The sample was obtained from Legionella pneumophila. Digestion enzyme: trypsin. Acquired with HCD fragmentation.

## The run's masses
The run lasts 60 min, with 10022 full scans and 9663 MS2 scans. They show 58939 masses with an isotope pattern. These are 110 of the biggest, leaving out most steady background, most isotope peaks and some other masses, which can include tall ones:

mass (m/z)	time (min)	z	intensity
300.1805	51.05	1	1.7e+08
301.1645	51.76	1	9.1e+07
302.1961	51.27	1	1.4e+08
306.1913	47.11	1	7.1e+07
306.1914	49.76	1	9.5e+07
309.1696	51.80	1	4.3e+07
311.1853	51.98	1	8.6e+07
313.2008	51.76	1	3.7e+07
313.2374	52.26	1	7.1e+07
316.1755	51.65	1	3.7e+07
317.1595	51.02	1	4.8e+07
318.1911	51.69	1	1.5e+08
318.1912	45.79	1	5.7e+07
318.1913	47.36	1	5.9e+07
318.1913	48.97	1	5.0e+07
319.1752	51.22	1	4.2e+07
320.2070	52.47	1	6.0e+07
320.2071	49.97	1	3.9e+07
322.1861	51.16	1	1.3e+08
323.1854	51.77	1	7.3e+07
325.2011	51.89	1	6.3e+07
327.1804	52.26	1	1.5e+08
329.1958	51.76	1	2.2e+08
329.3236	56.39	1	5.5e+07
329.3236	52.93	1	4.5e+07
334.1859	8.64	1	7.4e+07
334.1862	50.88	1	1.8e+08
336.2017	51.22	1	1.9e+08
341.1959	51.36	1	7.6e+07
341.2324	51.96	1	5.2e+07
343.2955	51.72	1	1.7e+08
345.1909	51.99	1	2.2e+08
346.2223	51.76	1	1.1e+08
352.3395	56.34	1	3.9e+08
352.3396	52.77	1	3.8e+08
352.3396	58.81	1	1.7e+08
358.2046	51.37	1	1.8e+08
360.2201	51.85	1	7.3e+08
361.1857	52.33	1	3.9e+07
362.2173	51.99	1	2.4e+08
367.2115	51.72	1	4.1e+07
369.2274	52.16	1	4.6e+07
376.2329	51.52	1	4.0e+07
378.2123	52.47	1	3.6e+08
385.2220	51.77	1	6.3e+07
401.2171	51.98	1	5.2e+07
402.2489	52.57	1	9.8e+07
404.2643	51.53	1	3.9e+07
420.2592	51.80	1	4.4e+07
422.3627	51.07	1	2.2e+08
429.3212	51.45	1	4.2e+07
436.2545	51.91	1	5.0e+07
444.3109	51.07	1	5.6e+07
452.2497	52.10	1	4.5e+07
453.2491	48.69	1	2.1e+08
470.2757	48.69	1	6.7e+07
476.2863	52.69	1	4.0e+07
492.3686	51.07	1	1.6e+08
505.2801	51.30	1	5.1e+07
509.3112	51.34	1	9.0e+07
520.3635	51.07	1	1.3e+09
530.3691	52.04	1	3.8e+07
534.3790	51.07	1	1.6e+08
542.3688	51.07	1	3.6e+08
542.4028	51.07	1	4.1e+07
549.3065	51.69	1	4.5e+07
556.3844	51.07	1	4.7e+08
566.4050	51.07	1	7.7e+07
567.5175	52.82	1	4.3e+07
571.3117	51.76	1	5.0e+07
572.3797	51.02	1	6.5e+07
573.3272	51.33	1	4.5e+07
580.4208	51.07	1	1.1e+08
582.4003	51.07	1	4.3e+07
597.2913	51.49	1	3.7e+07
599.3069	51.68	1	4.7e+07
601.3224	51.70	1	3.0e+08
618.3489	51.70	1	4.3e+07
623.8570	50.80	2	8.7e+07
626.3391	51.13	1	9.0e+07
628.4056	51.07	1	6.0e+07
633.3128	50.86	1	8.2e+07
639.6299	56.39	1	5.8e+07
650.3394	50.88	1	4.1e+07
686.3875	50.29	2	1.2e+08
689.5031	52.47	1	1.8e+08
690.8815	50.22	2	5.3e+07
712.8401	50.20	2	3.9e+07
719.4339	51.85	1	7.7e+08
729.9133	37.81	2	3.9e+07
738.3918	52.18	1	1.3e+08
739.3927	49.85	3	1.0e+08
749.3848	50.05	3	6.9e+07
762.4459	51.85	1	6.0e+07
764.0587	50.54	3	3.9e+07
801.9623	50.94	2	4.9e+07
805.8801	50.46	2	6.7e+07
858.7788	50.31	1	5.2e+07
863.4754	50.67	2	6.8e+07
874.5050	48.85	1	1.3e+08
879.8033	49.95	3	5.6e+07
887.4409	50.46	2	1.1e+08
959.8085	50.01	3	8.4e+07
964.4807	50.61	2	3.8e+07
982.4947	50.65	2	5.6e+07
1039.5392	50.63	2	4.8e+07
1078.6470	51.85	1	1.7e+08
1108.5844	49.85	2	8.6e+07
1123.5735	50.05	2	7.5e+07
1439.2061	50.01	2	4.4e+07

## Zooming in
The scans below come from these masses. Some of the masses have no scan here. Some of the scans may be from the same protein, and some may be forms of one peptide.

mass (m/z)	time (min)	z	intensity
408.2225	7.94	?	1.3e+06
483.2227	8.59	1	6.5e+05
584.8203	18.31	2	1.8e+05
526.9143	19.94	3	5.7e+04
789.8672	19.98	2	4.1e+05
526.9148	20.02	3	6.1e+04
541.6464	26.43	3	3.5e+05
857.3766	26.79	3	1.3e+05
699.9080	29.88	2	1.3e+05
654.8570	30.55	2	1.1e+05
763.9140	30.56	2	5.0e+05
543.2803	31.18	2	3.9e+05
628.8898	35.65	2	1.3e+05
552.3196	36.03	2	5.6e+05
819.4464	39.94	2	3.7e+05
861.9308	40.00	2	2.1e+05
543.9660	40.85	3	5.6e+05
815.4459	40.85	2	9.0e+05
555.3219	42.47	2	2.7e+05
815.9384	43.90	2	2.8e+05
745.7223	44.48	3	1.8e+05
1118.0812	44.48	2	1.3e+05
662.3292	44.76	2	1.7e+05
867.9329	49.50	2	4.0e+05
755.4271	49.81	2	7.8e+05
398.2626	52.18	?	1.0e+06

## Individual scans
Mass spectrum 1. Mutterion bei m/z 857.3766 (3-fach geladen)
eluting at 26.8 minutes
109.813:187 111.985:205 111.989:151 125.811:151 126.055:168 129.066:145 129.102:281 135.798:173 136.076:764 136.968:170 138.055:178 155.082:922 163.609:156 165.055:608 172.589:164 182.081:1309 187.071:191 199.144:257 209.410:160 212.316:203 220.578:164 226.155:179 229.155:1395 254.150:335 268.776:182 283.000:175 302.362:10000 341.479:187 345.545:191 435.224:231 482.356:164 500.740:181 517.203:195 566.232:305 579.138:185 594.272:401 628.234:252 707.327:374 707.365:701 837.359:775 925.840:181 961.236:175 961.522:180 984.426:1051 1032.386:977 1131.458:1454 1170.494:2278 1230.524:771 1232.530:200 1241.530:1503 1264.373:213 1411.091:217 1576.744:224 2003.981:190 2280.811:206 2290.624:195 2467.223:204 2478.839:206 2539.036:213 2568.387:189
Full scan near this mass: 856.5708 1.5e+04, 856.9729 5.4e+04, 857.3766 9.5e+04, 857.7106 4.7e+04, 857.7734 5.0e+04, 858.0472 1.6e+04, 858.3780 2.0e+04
Assignments: no ion series assigned
Candidates: no reliable match

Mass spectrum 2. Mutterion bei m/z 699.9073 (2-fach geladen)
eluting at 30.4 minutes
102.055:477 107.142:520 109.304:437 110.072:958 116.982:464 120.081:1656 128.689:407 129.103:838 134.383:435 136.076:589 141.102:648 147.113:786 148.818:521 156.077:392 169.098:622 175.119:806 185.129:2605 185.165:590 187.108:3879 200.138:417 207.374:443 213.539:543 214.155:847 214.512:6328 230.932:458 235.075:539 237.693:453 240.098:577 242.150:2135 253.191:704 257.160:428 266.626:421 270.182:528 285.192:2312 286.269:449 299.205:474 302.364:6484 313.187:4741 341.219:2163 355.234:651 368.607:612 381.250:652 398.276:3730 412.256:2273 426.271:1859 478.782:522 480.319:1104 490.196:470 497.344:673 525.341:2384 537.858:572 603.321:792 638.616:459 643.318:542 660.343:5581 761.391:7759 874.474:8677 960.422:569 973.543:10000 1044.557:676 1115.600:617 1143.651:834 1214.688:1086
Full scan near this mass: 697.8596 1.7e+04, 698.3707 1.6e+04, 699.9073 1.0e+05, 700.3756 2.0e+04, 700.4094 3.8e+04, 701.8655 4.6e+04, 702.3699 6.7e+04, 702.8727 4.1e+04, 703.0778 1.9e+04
Assignments:
  175.12 y1
  185.13 b2
  242.15 internal AGI
  257.16 y2-NH3
  270.18 internal GIV
  285.19 a4
  313.19 b4
  341.22 internal AGIV
  398.28 a5
  426.27 b5
  497.34 a6
  525.34 b6
  603.32 y6
  643.32 y7-NH3
  660.34 y7
  761.39 y8
  874.47 y9
  973.54 y10
  1143.65 y12
  1214.69 y13
Candidates:
1. LAAGIVLTGGASNVR (very high)
From: Cell division protein FtsA (ftsA, A0AAN5P865)

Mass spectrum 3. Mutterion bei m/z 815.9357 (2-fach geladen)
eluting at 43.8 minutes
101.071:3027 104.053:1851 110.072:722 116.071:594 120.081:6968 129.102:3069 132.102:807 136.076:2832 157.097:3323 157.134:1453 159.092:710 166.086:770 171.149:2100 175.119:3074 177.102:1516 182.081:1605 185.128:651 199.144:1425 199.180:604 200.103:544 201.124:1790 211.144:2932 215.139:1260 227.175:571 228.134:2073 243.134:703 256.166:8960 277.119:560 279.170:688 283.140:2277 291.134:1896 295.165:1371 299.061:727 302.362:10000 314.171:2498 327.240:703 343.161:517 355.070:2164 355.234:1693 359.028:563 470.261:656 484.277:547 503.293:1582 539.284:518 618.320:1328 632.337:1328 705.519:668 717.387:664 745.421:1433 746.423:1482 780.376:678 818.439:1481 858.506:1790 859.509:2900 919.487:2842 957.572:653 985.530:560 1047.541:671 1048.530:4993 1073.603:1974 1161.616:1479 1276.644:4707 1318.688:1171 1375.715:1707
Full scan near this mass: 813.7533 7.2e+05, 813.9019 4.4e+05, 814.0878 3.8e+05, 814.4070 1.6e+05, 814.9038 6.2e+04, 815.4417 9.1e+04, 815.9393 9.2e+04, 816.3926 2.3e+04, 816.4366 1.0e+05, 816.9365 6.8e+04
Assignments:
  101.07 imm(Q)
  129.10 a2
  157.10 b2
  175.12 y1
  256.17 b3
  314.17 internal VVD
  327.24 a4
  355.23 b4
  470.26 b5
  503.29 y4
  618.32 y5
  717.39 y6
  818.44 y7
  919.49 y8
  1048.53 y9
  1161.62 y10
  1276.64 y11
  1375.72 y12
Candidates:
1. GVVVDIETTVN(+0.98)SIQR (high)
2. GVVVDIETTVNSIQ(+0.98)R (very low)
From: Cell division protein FtsA (ftsA, A0AAN5P865)

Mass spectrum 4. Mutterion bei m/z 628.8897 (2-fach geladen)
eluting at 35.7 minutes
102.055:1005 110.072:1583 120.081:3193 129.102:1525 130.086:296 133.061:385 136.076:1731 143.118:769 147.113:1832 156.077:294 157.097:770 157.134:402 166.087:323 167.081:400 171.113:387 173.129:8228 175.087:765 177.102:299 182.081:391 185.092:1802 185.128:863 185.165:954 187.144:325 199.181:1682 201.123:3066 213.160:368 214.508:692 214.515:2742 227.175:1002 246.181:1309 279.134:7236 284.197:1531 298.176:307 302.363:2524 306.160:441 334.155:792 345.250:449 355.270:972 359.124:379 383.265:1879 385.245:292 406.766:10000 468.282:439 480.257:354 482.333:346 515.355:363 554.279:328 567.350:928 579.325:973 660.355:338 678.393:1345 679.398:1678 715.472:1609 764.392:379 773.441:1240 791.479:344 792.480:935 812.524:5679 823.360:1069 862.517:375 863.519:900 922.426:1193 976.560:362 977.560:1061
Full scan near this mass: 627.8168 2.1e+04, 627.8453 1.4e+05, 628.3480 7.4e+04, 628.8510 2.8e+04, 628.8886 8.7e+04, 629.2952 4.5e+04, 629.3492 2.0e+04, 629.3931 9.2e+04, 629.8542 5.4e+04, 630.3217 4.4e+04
Assignments: no ion series assigned
Candidates: none found

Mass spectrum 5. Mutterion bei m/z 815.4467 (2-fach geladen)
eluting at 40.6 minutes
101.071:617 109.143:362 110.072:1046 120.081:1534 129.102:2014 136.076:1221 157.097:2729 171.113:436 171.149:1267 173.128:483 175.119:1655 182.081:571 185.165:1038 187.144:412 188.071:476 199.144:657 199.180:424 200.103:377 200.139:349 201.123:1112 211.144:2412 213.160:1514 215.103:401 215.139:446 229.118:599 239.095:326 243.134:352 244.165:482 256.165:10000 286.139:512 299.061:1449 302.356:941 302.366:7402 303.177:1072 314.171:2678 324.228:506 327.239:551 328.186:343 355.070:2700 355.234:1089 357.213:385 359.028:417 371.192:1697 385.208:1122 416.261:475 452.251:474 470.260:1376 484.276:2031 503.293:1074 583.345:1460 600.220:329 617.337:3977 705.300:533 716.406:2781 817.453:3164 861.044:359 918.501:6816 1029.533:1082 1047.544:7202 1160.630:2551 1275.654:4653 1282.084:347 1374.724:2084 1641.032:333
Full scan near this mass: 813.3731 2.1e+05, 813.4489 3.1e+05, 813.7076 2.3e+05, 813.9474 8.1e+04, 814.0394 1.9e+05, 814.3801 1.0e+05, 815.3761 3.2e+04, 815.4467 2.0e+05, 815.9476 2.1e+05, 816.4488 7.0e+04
Against scan 3, this peptide measures about 0.98 Da lighter. Shared peaks include that scan's b2, b3, b4, b5, y1 and y4. Shifted by that mass: that scan's y5 to 617.34, y6 to 716.41, y7 to 817.45, y8 to 918.50, y9 to 1047.54.
Assignments:
  101.07 imm(Q)
  129.10 a2
  157.10 b2
  171.15 internal VV-CO
  173.13 internal TV-CO
  175.12 y1
  199.14 internal VV
  201.12 internal TV
  215.10 internal VD
  215.14 internal IE-CO
  229.12 internal DI
  243.13 internal IE
  256.17 b3
  303.18 y2
  314.17 internal VVD
  327.24 a4
  328.19 internal VDI
  355.23 b4
  416.26 y3
  452.25 b5-H2O
  470.26 b5
  503.29 y4
  583.35 b6
  617.34 y5
  716.41 y6
  817.45 y7
  918.50 y8
  1029.53 y9-H2O
  1047.54 y9
  1160.63 y10
  1275.65 y11
  1374.72 y12
Candidates:
1. GVVVDIETTVNSIQR (very high)
From: Cell division protein FtsA (ftsA, A0AAN5P865)

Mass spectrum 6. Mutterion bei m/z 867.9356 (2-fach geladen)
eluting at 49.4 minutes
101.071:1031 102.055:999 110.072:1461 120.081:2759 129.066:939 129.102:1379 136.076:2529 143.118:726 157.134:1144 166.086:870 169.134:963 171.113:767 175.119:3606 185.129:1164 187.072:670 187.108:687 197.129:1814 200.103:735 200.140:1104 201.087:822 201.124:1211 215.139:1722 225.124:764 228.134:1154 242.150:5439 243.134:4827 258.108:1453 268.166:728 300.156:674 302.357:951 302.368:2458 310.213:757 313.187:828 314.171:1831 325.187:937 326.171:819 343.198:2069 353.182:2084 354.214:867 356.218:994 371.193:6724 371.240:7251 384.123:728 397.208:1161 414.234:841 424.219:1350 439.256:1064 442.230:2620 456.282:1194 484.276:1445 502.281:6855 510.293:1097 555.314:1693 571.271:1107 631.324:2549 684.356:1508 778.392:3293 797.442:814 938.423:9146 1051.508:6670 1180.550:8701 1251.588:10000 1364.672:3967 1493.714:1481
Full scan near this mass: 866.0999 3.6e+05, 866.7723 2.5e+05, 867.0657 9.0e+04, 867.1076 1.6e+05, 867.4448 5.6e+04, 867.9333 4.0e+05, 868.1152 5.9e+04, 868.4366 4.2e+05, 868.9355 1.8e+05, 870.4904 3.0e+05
Assignments:
  101.07 a2
  102.06 imm(E)
  120.08 imm(F)
  129.07 b2
  157.13 internal AI-CO
  169.13 internal PV-CO
  175.12 y1
  185.13 internal AI
  197.13 internal PV
  201.09 internal AE
  215.14 internal IE-CO
  225.12 internal IE-H2O
  242.15 b3
  243.13 internal IE
  314.17 internal AIE
  343.20 a4
  353.18 b4-H2O
  354.21 y3-NH3
  356.22 internal IEL
  371.19 b4
  371.24 y3
  456.28 a5
  484.28 b5
  502.28 y4
  555.31 b6
  631.32 y5
  684.36 b7
  778.39 y6
  797.44 b8
  938.42 y7
  1051.51 y8
  1180.55 y9
  1251.59 y10
  1364.67 y11
  1493.71 y12
Candidates:
1. GAIELAELC(+57.02)FEMPVR (very high)
From: Cell division protein FtsA (ftsA, A0AAN5P865)

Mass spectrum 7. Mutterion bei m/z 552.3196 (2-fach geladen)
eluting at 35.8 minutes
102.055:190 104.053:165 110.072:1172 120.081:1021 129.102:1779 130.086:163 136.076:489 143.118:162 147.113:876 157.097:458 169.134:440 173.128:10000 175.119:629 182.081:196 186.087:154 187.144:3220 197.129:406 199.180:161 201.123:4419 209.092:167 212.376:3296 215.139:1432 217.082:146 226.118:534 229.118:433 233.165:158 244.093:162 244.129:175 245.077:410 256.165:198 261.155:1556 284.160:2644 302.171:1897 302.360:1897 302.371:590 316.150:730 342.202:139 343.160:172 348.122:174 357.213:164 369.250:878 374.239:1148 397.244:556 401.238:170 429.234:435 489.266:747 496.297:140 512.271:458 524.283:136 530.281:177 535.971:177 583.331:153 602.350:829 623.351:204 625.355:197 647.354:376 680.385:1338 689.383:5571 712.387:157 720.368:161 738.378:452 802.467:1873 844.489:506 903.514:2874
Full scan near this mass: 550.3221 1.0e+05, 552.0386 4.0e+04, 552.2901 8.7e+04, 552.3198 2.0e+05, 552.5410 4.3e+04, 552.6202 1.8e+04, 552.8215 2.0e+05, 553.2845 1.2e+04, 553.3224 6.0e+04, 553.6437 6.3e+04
Assignments:
  129.10 y1-H2O
  130.09 y1-NH3
  147.11 y1
  173.13 a2
  187.14 internal LT-CO
  197.13 internal LT-H2O
  201.12 b2
  215.14 internal LT
  229.12 internal LD
  244.13 y2-NH3
  261.16 y2
  284.16 b3-H2O
  302.17 b3
  316.15 internal SLD
  342.20 internal LDL
  343.16 internal DLN
  357.21 y3-NH3
  374.24 y3
  397.24 b4-H2O
  429.23 internal ISLD
  489.27 y4
  602.35 y5
  689.38 y6
  712.39 b7-H2O
  802.47 y7
  903.51 y8
Candidates:
1. SLTISLDLNK (very high)
From: Dot/Icm T4SS effector Lem14 (lem14, A0AAN5KNH6)

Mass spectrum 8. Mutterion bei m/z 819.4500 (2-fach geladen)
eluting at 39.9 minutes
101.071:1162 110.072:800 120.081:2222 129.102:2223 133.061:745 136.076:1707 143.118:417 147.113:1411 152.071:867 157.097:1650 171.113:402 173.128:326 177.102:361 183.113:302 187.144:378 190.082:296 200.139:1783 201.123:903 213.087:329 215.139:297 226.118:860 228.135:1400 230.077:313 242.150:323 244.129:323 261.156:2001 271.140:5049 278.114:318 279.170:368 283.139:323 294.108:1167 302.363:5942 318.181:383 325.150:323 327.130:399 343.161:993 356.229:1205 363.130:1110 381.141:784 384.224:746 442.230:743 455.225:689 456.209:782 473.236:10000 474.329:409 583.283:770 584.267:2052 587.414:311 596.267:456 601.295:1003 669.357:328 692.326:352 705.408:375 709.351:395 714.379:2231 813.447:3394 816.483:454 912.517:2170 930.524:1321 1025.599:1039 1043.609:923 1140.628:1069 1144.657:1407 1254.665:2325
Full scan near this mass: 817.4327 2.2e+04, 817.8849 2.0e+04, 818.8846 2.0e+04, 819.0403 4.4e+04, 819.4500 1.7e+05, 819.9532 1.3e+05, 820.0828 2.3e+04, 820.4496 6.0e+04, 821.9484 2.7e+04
Assignments:
  101.07 imm(Q)
  129.10 a2
  147.11 y1
  157.10 b2
  200.14 internal NI-CO
  213.09 internal PD
  226.12 internal QP
  228.14 internal NI
  230.08 internal ND
  242.15 internal LQ
  244.13 y2-NH3
  261.16 y2
  271.14 b3
  327.13 internal PDN
  343.16 internal IND
  356.23 a4
  384.22 b4
  442.23 internal NDLV
  455.23 y4-H2O
  456.21 y4-NH3
  473.24 y4
  583.28 y5-H2O
  584.27 y5-NH3
  596.27 b6-NH3
  601.30 y5
  709.35 b7-NH3
  714.38 y6
  813.45 y7
  912.52 y8
  1025.60 y9
  1140.63 y10
  1254.67 y11
Candidates:
1. GVNINDLVVLQPDNK (very high)
From: Efflux RND transporter periplasmic adaptor subunit (JBK99_10345, A0AAN5Q124)

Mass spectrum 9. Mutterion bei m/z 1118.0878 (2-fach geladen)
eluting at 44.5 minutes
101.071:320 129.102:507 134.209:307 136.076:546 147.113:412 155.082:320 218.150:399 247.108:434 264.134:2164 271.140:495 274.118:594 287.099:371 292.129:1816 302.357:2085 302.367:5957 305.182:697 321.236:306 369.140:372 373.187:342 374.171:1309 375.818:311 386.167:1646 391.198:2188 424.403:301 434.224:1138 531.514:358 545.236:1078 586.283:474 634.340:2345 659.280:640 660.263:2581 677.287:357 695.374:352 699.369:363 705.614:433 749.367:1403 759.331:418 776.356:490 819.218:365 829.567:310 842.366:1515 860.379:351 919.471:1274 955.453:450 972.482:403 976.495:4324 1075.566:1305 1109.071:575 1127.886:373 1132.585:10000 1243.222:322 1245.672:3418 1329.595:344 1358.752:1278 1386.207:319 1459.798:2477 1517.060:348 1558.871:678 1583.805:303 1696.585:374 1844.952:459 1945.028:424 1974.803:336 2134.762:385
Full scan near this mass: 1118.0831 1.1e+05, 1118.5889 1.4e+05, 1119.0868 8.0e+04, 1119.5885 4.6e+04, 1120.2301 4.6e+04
Assignments:
  101.07 a1
  129.10 y1-H2O
  136.08 imm(Y)
  147.11 y1
  218.15 y2
  264.13 a2
  271.14 internal VGN
  274.12 b2-H2O
  287.10 internal GND
  292.13 b2
  305.18 y3
  373.19 b3-H2O
  374.17 b3-NH3
  386.17 internal VGND
  391.20 b3
  434.22 y4
  545.24 b5-NH3
  634.34 y6
  659.28 b6-H2O
  660.26 b6-NH3
  677.29 b6
  749.37 y7
  759.33 b7-NH3
  776.36 b7
  860.38 b8-NH3
  919.47 y9
  972.48 b9-H2O
  976.50 y10
  1075.57 y11
  1109.07 prec-H2O++
  1132.59 y12
  1245.67 y13
  1358.75 y14
  1459.80 y15
  1558.87 y16
  1583.81 b16-H2O
  1844.95 y19
Candidates:
1. QYVGNDVTLIGVGGIDSLESAK (high)
From: Dihydroorotate dehydrogenase (quinone) (pyrD, Q5ZUH7)

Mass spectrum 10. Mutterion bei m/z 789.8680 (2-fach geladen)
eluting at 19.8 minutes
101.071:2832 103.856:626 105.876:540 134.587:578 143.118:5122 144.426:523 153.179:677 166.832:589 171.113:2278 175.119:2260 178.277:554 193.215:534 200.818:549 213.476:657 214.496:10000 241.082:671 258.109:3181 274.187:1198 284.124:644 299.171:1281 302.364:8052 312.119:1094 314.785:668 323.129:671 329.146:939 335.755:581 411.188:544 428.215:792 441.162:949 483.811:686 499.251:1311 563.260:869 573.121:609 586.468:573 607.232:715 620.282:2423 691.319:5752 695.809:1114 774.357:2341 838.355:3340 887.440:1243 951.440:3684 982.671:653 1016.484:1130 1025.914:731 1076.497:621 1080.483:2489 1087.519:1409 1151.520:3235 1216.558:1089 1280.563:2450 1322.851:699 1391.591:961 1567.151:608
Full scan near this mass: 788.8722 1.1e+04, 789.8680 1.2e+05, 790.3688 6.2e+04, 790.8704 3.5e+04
Assignments:
  101.07 imm(Q)
  143.12 a2
  171.11 b2
  175.12 y1
  258.11 internal QE
  274.19 y2
  299.17 b3
  329.15 internal QEA
  411.19 b4-NH3
  428.22 b4
  499.25 b5
  563.26 y4
  620.28 y5
  691.32 y6
  695.81 y12-H2O++
  774.36 y7-CH4SO
  838.36 y7
  887.44 y8-CH4SO
  951.44 y8
  1016.48 y9-CH4SO
  1080.48 y9
  1087.52 y10-CH4SO
  1151.52 y10
  1216.56 y11-CH4SO
  1280.56 y11
  1391.59 y12-NH3
Candidates:
1. AVQEAELM(+15.99)AGC(+57.02)EVR (very high)
From: Cell division protein FtsA (ftsA, A0AAN5P865)

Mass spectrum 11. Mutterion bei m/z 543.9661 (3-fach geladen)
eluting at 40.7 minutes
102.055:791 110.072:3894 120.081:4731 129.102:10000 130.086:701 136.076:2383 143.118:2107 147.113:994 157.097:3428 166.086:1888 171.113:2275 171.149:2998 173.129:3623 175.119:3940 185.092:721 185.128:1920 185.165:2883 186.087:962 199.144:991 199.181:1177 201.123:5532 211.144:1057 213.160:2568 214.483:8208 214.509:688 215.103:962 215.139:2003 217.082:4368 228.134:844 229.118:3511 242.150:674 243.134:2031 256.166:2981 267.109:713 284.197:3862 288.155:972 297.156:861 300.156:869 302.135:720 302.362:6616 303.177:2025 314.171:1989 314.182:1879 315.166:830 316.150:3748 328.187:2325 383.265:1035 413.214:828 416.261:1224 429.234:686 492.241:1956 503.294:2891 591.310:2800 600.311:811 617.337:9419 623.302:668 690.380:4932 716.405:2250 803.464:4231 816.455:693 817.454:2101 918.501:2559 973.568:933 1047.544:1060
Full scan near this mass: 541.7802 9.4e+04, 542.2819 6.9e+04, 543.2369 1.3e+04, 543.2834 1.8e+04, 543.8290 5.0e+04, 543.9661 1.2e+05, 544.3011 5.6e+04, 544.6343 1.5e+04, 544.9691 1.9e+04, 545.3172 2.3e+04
Same neutral mass as scan 5, in a different charge state and at about the same time. Recurring here: scan 5's y2, y3, y4, y5, y6, y7, y8 and y9.
Assignments:
  102.06 imm(E)
  129.10 a2
  157.10 b2
  175.12 y1
  256.17 b3
  297.16 internal TVN-H2O
  303.18 y2
  314.17 internal VVD
  315.17 internal TVN
  328.19 internal VDI
  416.26 y3
  503.29 y4
  600.31 y5-NH3
  617.34 y5
  716.41 y6
  817.45 y7
  918.50 y8
  1047.54 y9
Candidates:
1. GVVVDIETTVNSIQR (very high)
From: Cell division protein FtsA (ftsA, A0AAN5P865)

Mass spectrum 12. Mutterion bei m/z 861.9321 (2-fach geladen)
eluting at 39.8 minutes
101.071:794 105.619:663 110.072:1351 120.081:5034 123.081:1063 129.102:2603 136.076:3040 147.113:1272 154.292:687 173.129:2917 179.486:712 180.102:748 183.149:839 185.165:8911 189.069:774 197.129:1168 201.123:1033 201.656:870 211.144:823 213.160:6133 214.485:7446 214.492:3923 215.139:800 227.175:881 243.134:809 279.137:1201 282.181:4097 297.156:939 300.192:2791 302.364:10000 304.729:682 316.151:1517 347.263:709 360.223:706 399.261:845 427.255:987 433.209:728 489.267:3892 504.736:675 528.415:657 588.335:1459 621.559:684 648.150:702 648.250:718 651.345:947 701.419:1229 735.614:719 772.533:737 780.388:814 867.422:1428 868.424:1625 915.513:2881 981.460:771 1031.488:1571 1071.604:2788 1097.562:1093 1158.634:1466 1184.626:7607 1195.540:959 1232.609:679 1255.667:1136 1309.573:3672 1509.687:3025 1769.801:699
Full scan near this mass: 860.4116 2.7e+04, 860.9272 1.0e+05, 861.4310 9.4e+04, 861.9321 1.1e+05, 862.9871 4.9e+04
Assignments:
  120.08 imm(F)
  129.10 y1-H2O
  147.11 y1
  189.07 b2
  360.22 y3
  489.27 y4
  588.34 y5
  701.42 y6
  915.51 y8
  1071.60 y10
  1158.63 y11
Candidates:
1. MGFNNSGVDVLVENVK selected as M+1 (very high)
From: Dihydroorotate dehydrogenase (quinone) (pyrD, Q5ZUH7)

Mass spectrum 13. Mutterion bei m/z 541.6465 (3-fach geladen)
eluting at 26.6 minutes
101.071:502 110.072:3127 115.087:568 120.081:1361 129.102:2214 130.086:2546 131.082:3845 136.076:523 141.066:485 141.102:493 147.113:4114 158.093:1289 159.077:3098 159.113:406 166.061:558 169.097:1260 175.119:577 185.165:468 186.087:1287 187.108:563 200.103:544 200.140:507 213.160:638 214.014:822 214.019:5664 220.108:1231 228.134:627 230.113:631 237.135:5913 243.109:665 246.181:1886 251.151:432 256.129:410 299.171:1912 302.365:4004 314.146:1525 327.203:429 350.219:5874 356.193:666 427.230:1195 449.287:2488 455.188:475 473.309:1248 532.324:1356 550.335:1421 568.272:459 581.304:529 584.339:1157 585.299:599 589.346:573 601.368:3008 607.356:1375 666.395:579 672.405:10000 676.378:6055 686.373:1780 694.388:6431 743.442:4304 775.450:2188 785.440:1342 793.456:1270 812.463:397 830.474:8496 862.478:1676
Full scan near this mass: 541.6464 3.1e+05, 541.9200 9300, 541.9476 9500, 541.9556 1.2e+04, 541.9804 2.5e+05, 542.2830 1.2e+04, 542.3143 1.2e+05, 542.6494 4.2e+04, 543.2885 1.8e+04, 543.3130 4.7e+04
Assignments:
  101.07 imm(Q)
  110.07 imm(H)
  129.10 y1-H2O
  130.09 y1-NH3
  131.08 internal TG-CO
  141.07 internal TG-H2O
  147.11 y1
  159.08 internal TG
  159.11 internal SV-CO
  169.10 internal SV-H2O
  185.17 internal IV-CO
  187.11 internal SV
  200.10 internal AQ
  200.14 internal NI-CO
  213.16 internal IV
  228.13 internal NI
  230.11 internal SAA
  237.14 b2
  243.11 internal QN
  246.18 y2
  251.15 internal HI
  314.15 internal AQN
  327.20 internal NIV
  350.22 b3
  356.19 internal QNI
  427.23 internal AQNI
  449.29 b4
  473.31 y4
  532.32 b5-H2O
  550.34 b5
  584.34 y5-NH3
  589.35 b6-H2O
  601.37 y5
  607.36 b6
  666.40 a7
  672.41 y6
  676.38 b7-H2O
  694.39 b7
  743.44 y7
  775.45 b8-H2O
  793.46 b8
  812.46 y8-H2O
  830.47 y8
  862.48 b9-H2O
Candidates:
1. VHIVTGSVSAAQNIVK (very high)
From: Cell division protein FtsA (ftsA, A0AAN5P865)

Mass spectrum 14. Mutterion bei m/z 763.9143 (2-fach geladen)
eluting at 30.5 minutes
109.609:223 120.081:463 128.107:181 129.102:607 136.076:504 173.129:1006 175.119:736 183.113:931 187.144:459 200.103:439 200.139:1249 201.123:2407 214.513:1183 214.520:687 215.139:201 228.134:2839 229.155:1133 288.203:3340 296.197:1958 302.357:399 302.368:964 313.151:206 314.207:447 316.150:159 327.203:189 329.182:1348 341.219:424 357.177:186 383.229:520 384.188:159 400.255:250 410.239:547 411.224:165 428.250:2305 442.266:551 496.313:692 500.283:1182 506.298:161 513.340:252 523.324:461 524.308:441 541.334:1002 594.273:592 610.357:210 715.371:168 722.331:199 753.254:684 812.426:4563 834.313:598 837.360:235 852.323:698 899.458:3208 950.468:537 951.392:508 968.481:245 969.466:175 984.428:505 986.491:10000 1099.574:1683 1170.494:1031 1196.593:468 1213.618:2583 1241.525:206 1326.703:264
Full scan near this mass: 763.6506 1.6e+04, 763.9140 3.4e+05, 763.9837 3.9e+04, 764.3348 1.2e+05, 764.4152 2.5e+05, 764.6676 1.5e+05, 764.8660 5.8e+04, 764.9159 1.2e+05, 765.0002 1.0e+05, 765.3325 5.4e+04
Assignments:
  173.13 a2
  175.12 y1
  183.11 b2-H2O
  187.14 internal TI-CO
  200.14 internal IN-CO
  201.12 b2
  215.14 internal TI
  228.13 internal IN
  288.20 y2
  296.20 b3-H2O
  313.15 internal PNT
  314.21 b3
  329.18 internal TIN
  341.22 internal INI
  400.26 a4
  410.24 b4-H2O
  411.22 b4-NH3
  428.25 b4
  442.27 internal TINI
  500.28 y4
  513.34 a5
  523.32 b5-H2O
  524.31 b5-NH3
  541.33 b5
  610.36 b6-H2O
  715.37 y6
  812.43 y7
  899.46 y8
  968.48 y9-H2O
  969.47 y9-NH3
  986.49 y9
  1099.57 y10
  1196.59 y11-NH3
  1213.62 y11
  1326.70 y12
Candidates:
1. VTINISSPNTPDLR (very high)
From: Dihydroorotate dehydrogenase (quinone) (pyrD, Q5ZUH7)

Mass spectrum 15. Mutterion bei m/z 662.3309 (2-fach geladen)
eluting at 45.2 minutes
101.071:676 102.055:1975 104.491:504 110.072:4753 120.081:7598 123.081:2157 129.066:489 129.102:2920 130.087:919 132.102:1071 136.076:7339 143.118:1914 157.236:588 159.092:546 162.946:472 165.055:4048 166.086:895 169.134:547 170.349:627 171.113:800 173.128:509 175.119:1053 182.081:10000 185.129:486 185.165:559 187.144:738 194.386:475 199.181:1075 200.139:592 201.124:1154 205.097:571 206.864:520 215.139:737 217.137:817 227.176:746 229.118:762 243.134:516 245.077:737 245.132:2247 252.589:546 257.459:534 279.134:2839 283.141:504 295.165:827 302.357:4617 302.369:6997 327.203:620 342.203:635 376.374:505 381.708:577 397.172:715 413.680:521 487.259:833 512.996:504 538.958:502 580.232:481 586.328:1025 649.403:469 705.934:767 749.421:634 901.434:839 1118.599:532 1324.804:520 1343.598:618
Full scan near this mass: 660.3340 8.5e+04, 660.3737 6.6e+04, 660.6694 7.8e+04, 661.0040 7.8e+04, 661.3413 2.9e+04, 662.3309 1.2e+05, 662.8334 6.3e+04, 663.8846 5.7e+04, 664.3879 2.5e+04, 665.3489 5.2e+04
Assignments: no ion series assigned
Candidates: unknown

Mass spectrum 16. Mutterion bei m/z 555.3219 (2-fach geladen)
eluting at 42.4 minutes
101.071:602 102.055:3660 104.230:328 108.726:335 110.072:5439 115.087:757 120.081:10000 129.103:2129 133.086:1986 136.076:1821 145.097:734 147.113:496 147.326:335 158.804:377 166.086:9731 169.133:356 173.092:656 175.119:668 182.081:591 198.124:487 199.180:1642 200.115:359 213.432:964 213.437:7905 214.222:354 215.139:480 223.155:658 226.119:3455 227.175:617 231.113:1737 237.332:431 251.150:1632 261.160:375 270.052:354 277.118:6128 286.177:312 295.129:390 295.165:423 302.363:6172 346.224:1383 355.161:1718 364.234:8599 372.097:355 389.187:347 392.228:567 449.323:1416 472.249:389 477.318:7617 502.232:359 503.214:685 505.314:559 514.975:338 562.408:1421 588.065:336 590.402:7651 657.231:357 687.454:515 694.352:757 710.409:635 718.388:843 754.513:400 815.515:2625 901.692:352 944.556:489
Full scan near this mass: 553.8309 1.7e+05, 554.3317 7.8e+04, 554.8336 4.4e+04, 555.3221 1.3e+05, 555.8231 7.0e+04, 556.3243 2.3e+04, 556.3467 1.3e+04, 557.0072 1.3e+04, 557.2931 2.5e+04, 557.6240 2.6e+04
Assignments:
  101.07 imm(Q)
  102.06 imm(E)
  110.07 imm(H)
  120.08 imm(F)
  166.09 y1
  198.12 internal PQ-CO
  199.18 a2
  223.16 internal LH-CO
  226.12 internal PQ
  227.18 b2
  251.15 internal LH
  277.12 y2-H2O
  295.13 y2
  346.22 b3-H2O
  355.16 internal PQE
  364.23 b3
  449.32 a4
  477.32 b4
  502.23 y4-H2O
  503.21 y4-NH3
  562.41 a5
  590.40 b5
  687.45 b6
  815.52 b7
  944.56 b8
Candidates:
1. ILHILPQEF (very high)
From: Cell division protein FtsA (ftsA, A0AAN5P865)

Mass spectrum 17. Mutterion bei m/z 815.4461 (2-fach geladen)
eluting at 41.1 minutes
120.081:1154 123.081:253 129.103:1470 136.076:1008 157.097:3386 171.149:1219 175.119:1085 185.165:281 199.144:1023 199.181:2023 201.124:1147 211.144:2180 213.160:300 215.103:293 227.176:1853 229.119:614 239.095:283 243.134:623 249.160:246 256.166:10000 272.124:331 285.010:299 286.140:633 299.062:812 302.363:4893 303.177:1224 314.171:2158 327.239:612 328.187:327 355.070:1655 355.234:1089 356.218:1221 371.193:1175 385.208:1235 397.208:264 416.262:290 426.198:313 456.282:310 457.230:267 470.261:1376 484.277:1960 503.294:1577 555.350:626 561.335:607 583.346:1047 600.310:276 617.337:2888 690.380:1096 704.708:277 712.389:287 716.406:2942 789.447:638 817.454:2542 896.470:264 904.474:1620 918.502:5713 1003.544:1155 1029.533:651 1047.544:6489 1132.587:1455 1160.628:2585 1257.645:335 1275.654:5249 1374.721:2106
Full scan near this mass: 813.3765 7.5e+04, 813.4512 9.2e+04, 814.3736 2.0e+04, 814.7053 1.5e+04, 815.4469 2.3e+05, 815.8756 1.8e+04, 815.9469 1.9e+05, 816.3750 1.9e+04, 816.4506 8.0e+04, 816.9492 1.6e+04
The same neutral mass as scan 11, at another charge and at about the same time. Shared peaks include that scan's y2, y3, y4, y5, y6, y7, y8 and y9.
Assignments:
  129.10 a2
  157.10 b2
  171.15 internal VV-CO
  175.12 y1
  199.14 internal VV
  201.12 internal TV
  215.10 internal VD
  229.12 internal DI
  243.13 internal IE
  256.17 b3
  303.18 y2
  314.17 internal VVD
  327.24 a4
  328.19 internal VDI
  355.23 b4
  416.26 y3
  457.23 internal VDIE
  470.26 b5
  503.29 y4
  555.35 a6
  583.35 b6
  600.31 y5-NH3
  617.34 y5
  712.39 b7
  716.41 y6
  817.45 y7
  896.47 b9-H2O
  918.50 y8
  1029.53 y9-H2O
  1047.54 y9
  1160.63 y10
  1257.65 y11-H2O
  1275.65 y11
  1374.72 y12
Candidates:
1. GVVVDIETTVNSIQR (very high)
From: Cell division protein FtsA (ftsA, A0AAN5P865)

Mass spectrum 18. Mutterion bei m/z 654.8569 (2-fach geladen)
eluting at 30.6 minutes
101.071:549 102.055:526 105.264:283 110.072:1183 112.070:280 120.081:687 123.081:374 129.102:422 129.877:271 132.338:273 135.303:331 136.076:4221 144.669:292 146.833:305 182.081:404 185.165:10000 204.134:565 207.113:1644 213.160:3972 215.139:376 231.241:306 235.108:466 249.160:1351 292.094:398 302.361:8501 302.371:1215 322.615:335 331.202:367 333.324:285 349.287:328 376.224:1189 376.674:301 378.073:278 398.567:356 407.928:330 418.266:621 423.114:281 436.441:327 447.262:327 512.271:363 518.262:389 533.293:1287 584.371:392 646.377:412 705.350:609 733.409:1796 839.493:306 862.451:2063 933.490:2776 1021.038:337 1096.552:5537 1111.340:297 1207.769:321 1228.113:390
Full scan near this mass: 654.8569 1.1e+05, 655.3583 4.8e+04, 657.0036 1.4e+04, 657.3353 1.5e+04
Assignments:
  102.06 imm(E)
  129.10 y1-H2O
  136.08 imm(Y)
  185.17 a2
  204.13 y2
  207.11 internal YA-CO
  213.16 b2
  215.14 internal TL
  235.11 internal YA
  376.22 b3
  418.27 y4
  447.26 b4
  533.29 y5
  646.38 y6
  733.41 y7
  862.45 y8
  933.49 y9
  1096.55 y10
Candidates:
1. VIYAESIDTLGK (very high)
From: Putative copper efflux ATPase (copA2, Q8RNQ3)

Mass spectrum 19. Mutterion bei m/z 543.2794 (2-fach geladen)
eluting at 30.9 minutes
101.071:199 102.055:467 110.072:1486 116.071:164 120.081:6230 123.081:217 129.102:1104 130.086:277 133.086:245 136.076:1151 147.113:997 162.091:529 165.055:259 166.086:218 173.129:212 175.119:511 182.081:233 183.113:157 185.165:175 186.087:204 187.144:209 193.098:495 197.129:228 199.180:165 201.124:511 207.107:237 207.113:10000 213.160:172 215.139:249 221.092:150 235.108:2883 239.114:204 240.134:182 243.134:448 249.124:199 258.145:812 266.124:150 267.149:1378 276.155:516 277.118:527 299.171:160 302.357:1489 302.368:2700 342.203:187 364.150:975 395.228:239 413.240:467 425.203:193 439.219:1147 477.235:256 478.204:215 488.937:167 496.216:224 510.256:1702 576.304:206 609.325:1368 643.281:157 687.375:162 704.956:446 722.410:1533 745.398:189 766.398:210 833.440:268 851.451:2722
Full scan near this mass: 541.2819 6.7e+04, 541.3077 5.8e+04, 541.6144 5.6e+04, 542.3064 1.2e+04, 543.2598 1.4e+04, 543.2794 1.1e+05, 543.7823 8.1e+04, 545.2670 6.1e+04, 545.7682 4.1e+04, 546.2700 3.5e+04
Assignments:
  102.06 imm(E)
  120.08 imm(F)
  129.10 y1-H2O
  130.09 y1-NH3
  136.08 imm(Y)
  147.11 y1
  185.17 internal LV-CO
  207.11 a2
  213.16 internal LV
  215.14 internal EL-CO
  235.11 b2
  243.13 internal EL
  249.12 internal FE-CO
  258.15 y2-H2O
  276.16 y2
  277.12 internal FE
  342.20 internal ELV
  364.15 b3
  413.24 internal ELVA
  439.22 y3
  477.24 b4
  510.26 y4
  576.30 b5
  609.33 y5
  722.41 y6
  833.44 y7-H2O
  851.45 y7
Candidates:
1. SFELVAYEK (very high)
From: Dot/Icm T4SS effector Lem14 (lem14, A0AAN5KNH6)

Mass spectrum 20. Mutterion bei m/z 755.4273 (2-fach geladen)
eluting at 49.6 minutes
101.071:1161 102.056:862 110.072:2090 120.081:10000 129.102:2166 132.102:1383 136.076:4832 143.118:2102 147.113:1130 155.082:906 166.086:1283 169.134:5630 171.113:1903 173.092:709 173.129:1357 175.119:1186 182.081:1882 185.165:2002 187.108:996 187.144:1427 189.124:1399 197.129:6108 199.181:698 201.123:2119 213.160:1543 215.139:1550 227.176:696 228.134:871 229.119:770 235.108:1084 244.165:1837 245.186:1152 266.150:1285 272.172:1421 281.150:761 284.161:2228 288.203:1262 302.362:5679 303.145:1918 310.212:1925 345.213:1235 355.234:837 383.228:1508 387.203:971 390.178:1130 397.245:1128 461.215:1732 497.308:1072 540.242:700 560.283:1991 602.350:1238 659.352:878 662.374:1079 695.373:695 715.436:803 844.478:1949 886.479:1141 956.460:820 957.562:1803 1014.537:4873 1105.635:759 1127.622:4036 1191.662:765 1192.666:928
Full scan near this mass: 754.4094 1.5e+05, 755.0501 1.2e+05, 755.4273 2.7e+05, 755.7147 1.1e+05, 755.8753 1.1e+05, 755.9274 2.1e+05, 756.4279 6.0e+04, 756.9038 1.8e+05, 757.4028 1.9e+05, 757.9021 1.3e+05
Assignments:
  102.06 imm(E)
  120.08 imm(F)
  129.10 y1-H2O
  143.12 a2
  147.11 y1
  171.11 b2
  244.17 y2
  345.21 y3
  387.20 b4-H2O
  602.35 y6
  715.44 y7
  844.48 y8
  957.56 y9
  1191.66 y11
  1192.67 y11 iso1
Candidates:
1. LGFSFIELGTVTPK selected as M+1 (very high)
From: Dihydroorotate dehydrogenase (quinone) (pyrD, Q5ZUH7)

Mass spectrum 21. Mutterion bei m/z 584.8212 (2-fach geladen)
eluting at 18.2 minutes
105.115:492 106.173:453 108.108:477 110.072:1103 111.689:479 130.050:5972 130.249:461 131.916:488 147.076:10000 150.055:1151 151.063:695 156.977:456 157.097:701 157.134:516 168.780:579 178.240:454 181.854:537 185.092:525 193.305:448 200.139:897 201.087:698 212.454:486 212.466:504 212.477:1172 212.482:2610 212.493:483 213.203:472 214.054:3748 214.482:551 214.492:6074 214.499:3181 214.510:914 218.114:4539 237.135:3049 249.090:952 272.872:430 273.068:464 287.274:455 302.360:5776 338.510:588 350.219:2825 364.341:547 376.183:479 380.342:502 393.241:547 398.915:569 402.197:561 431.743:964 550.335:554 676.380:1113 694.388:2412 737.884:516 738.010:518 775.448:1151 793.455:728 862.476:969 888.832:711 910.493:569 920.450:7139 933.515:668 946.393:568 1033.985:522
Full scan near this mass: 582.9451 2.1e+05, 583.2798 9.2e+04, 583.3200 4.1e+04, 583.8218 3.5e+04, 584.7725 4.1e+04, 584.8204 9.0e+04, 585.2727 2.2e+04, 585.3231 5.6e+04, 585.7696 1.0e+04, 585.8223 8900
Relative to scan 13, the neutral mass is about 454.29 Da lighter. Shared peaks include that scan's b2, b3, b5, b7 and b8. Moved by the same mass: that scan's y5 to 147.08 (y1 here), y6 to 218.11 (y2 here), y8 to 376.18 (y4 here).
Assignments:
  110.07 imm(H)
  130.05 y1-NH3
  147.08 y1
  201.09 y2-NH3
  218.11 y2
  237.14 b2
  350.22 b3
  376.18 y4
  431.74 b9-H2O++
  550.34 b5
  676.38 b7-H2O
  694.39 b7
  775.45 b8-H2O
  793.46 b8
  862.48 b9-H2O
  933.52 b10-H2O
Candidates:
1. VHIVTGSVSAAQ (very high)
From: Cell division protein FtsA (ftsA, A0AAN5P865)

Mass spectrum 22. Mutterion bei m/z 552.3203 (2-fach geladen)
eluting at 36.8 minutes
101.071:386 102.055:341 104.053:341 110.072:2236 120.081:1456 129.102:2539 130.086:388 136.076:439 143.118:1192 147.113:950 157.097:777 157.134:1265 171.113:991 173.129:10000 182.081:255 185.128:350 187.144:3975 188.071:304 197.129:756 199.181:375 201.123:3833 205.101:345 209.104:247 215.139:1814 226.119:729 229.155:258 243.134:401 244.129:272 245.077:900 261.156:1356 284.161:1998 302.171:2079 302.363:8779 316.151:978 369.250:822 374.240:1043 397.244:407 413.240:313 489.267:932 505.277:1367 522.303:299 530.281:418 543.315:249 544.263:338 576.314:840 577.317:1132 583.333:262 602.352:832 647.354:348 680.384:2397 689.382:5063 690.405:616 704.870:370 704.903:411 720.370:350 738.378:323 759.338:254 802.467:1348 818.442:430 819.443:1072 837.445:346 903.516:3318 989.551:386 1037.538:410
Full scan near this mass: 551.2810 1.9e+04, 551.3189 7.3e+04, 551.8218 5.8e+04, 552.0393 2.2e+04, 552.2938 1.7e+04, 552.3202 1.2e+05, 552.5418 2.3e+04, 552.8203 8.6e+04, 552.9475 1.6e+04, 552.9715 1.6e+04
Same precursor as scan 7. The peaks in common include that scan's y1, y2, y3, y4, y5, y6, y7 and y8.
Assignments:
  129.10 y1-H2O
  130.09 y1-NH3
  147.11 y1
  173.13 a2
  187.14 internal LT-CO
  197.13 internal LT-H2O
  201.12 b2
  215.14 internal LT
  244.13 y2-NH3
  261.16 y2
  284.16 b3-H2O
  302.17 b3
  316.15 internal SLD
  374.24 y3
  397.24 b4-H2O
  489.27 y4
  543.32 prec-H2O++
  602.35 y5
  689.38 y6
  802.47 y7
  903.52 y8
Candidates:
1. SLTISLDLNK (very high)
From: Dot/Icm T4SS effector Lem14 (lem14, A0AAN5KNH6)

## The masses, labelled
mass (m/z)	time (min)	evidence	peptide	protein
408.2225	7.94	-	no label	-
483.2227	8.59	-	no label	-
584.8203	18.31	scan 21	VHIVTGSVSAAQ	ftsA
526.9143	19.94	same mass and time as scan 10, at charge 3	AVQEAELM(+15.99)AGC(+57.02)EVR	ftsA
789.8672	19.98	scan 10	AVQEAELM(+15.99)AGC(+57.02)EVR	ftsA
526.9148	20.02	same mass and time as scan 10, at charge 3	AVQEAELM(+15.99)AGC(+57.02)EVR	ftsA
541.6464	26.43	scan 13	VHIVTGSVSAAQNIVK	ftsA
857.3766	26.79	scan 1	no label	-
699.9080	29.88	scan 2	LAAGIVLTGGASNVR	ftsA
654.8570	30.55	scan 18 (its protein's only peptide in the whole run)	VIYAESIDTLGK	copA2 (rests on one peptide)
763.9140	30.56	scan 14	VTINISSPNTPDLR	pyrD
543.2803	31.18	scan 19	SFELVAYEK	lem14
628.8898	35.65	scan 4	no label	-
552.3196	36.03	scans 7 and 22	SLTISLDLNK	lem14
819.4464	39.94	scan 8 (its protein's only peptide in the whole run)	GVNINDLVVLQPDNK	Efflux RND transporter periplasmic adaptor subunit (A0AAN5Q124) (rests on one peptide)
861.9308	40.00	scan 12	MGFNNSGVDVLVENVK selected as M+1	pyrD
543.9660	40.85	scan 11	GVVVDIETTVNSIQR	ftsA
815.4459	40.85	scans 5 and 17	GVVVDIETTVNSIQR	ftsA
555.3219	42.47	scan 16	ILHILPQEF	ftsA
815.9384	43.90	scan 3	GVVVDIETTVN(+0.98)SIQR (site uncertain)	ftsA
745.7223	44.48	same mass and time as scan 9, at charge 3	QYVGNDVTLIGVGGIDSLESAK	pyrD
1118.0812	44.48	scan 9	QYVGNDVTLIGVGGIDSLESAK	pyrD
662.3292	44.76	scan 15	no label	-
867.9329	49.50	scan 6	GAIELAELC(+57.02)FEMPVR	ftsA
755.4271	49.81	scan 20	LGFSFIELGTVTPK selected as M+1	pyrD
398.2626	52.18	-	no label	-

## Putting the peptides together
- Scans 2, 3, 5, 6, 10, 11, 13, 16, 17 and 21: 7 peptides of Cell division protein FtsA (ftsA, A0AAN5P865). These scans cover residues 49-77, 127-135, 158-173 and 321-350 of its 412 residues.
- Scans 7, 19 and 22: 2 peptides of Dot/Icm T4SS effector Lem14 (lem14, A0AAN5KNH6). These scans cover residues 2-10 and 104-113 of its 220 residues.
- Scans 9, 12, 14 and 20: 4 peptides of Dihydroorotate dehydrogenase (quinone) (pyrD, Q5ZUH7). These scans cover residues 71-84, 107-122, 163-176 and 278-299 of its 333 residues.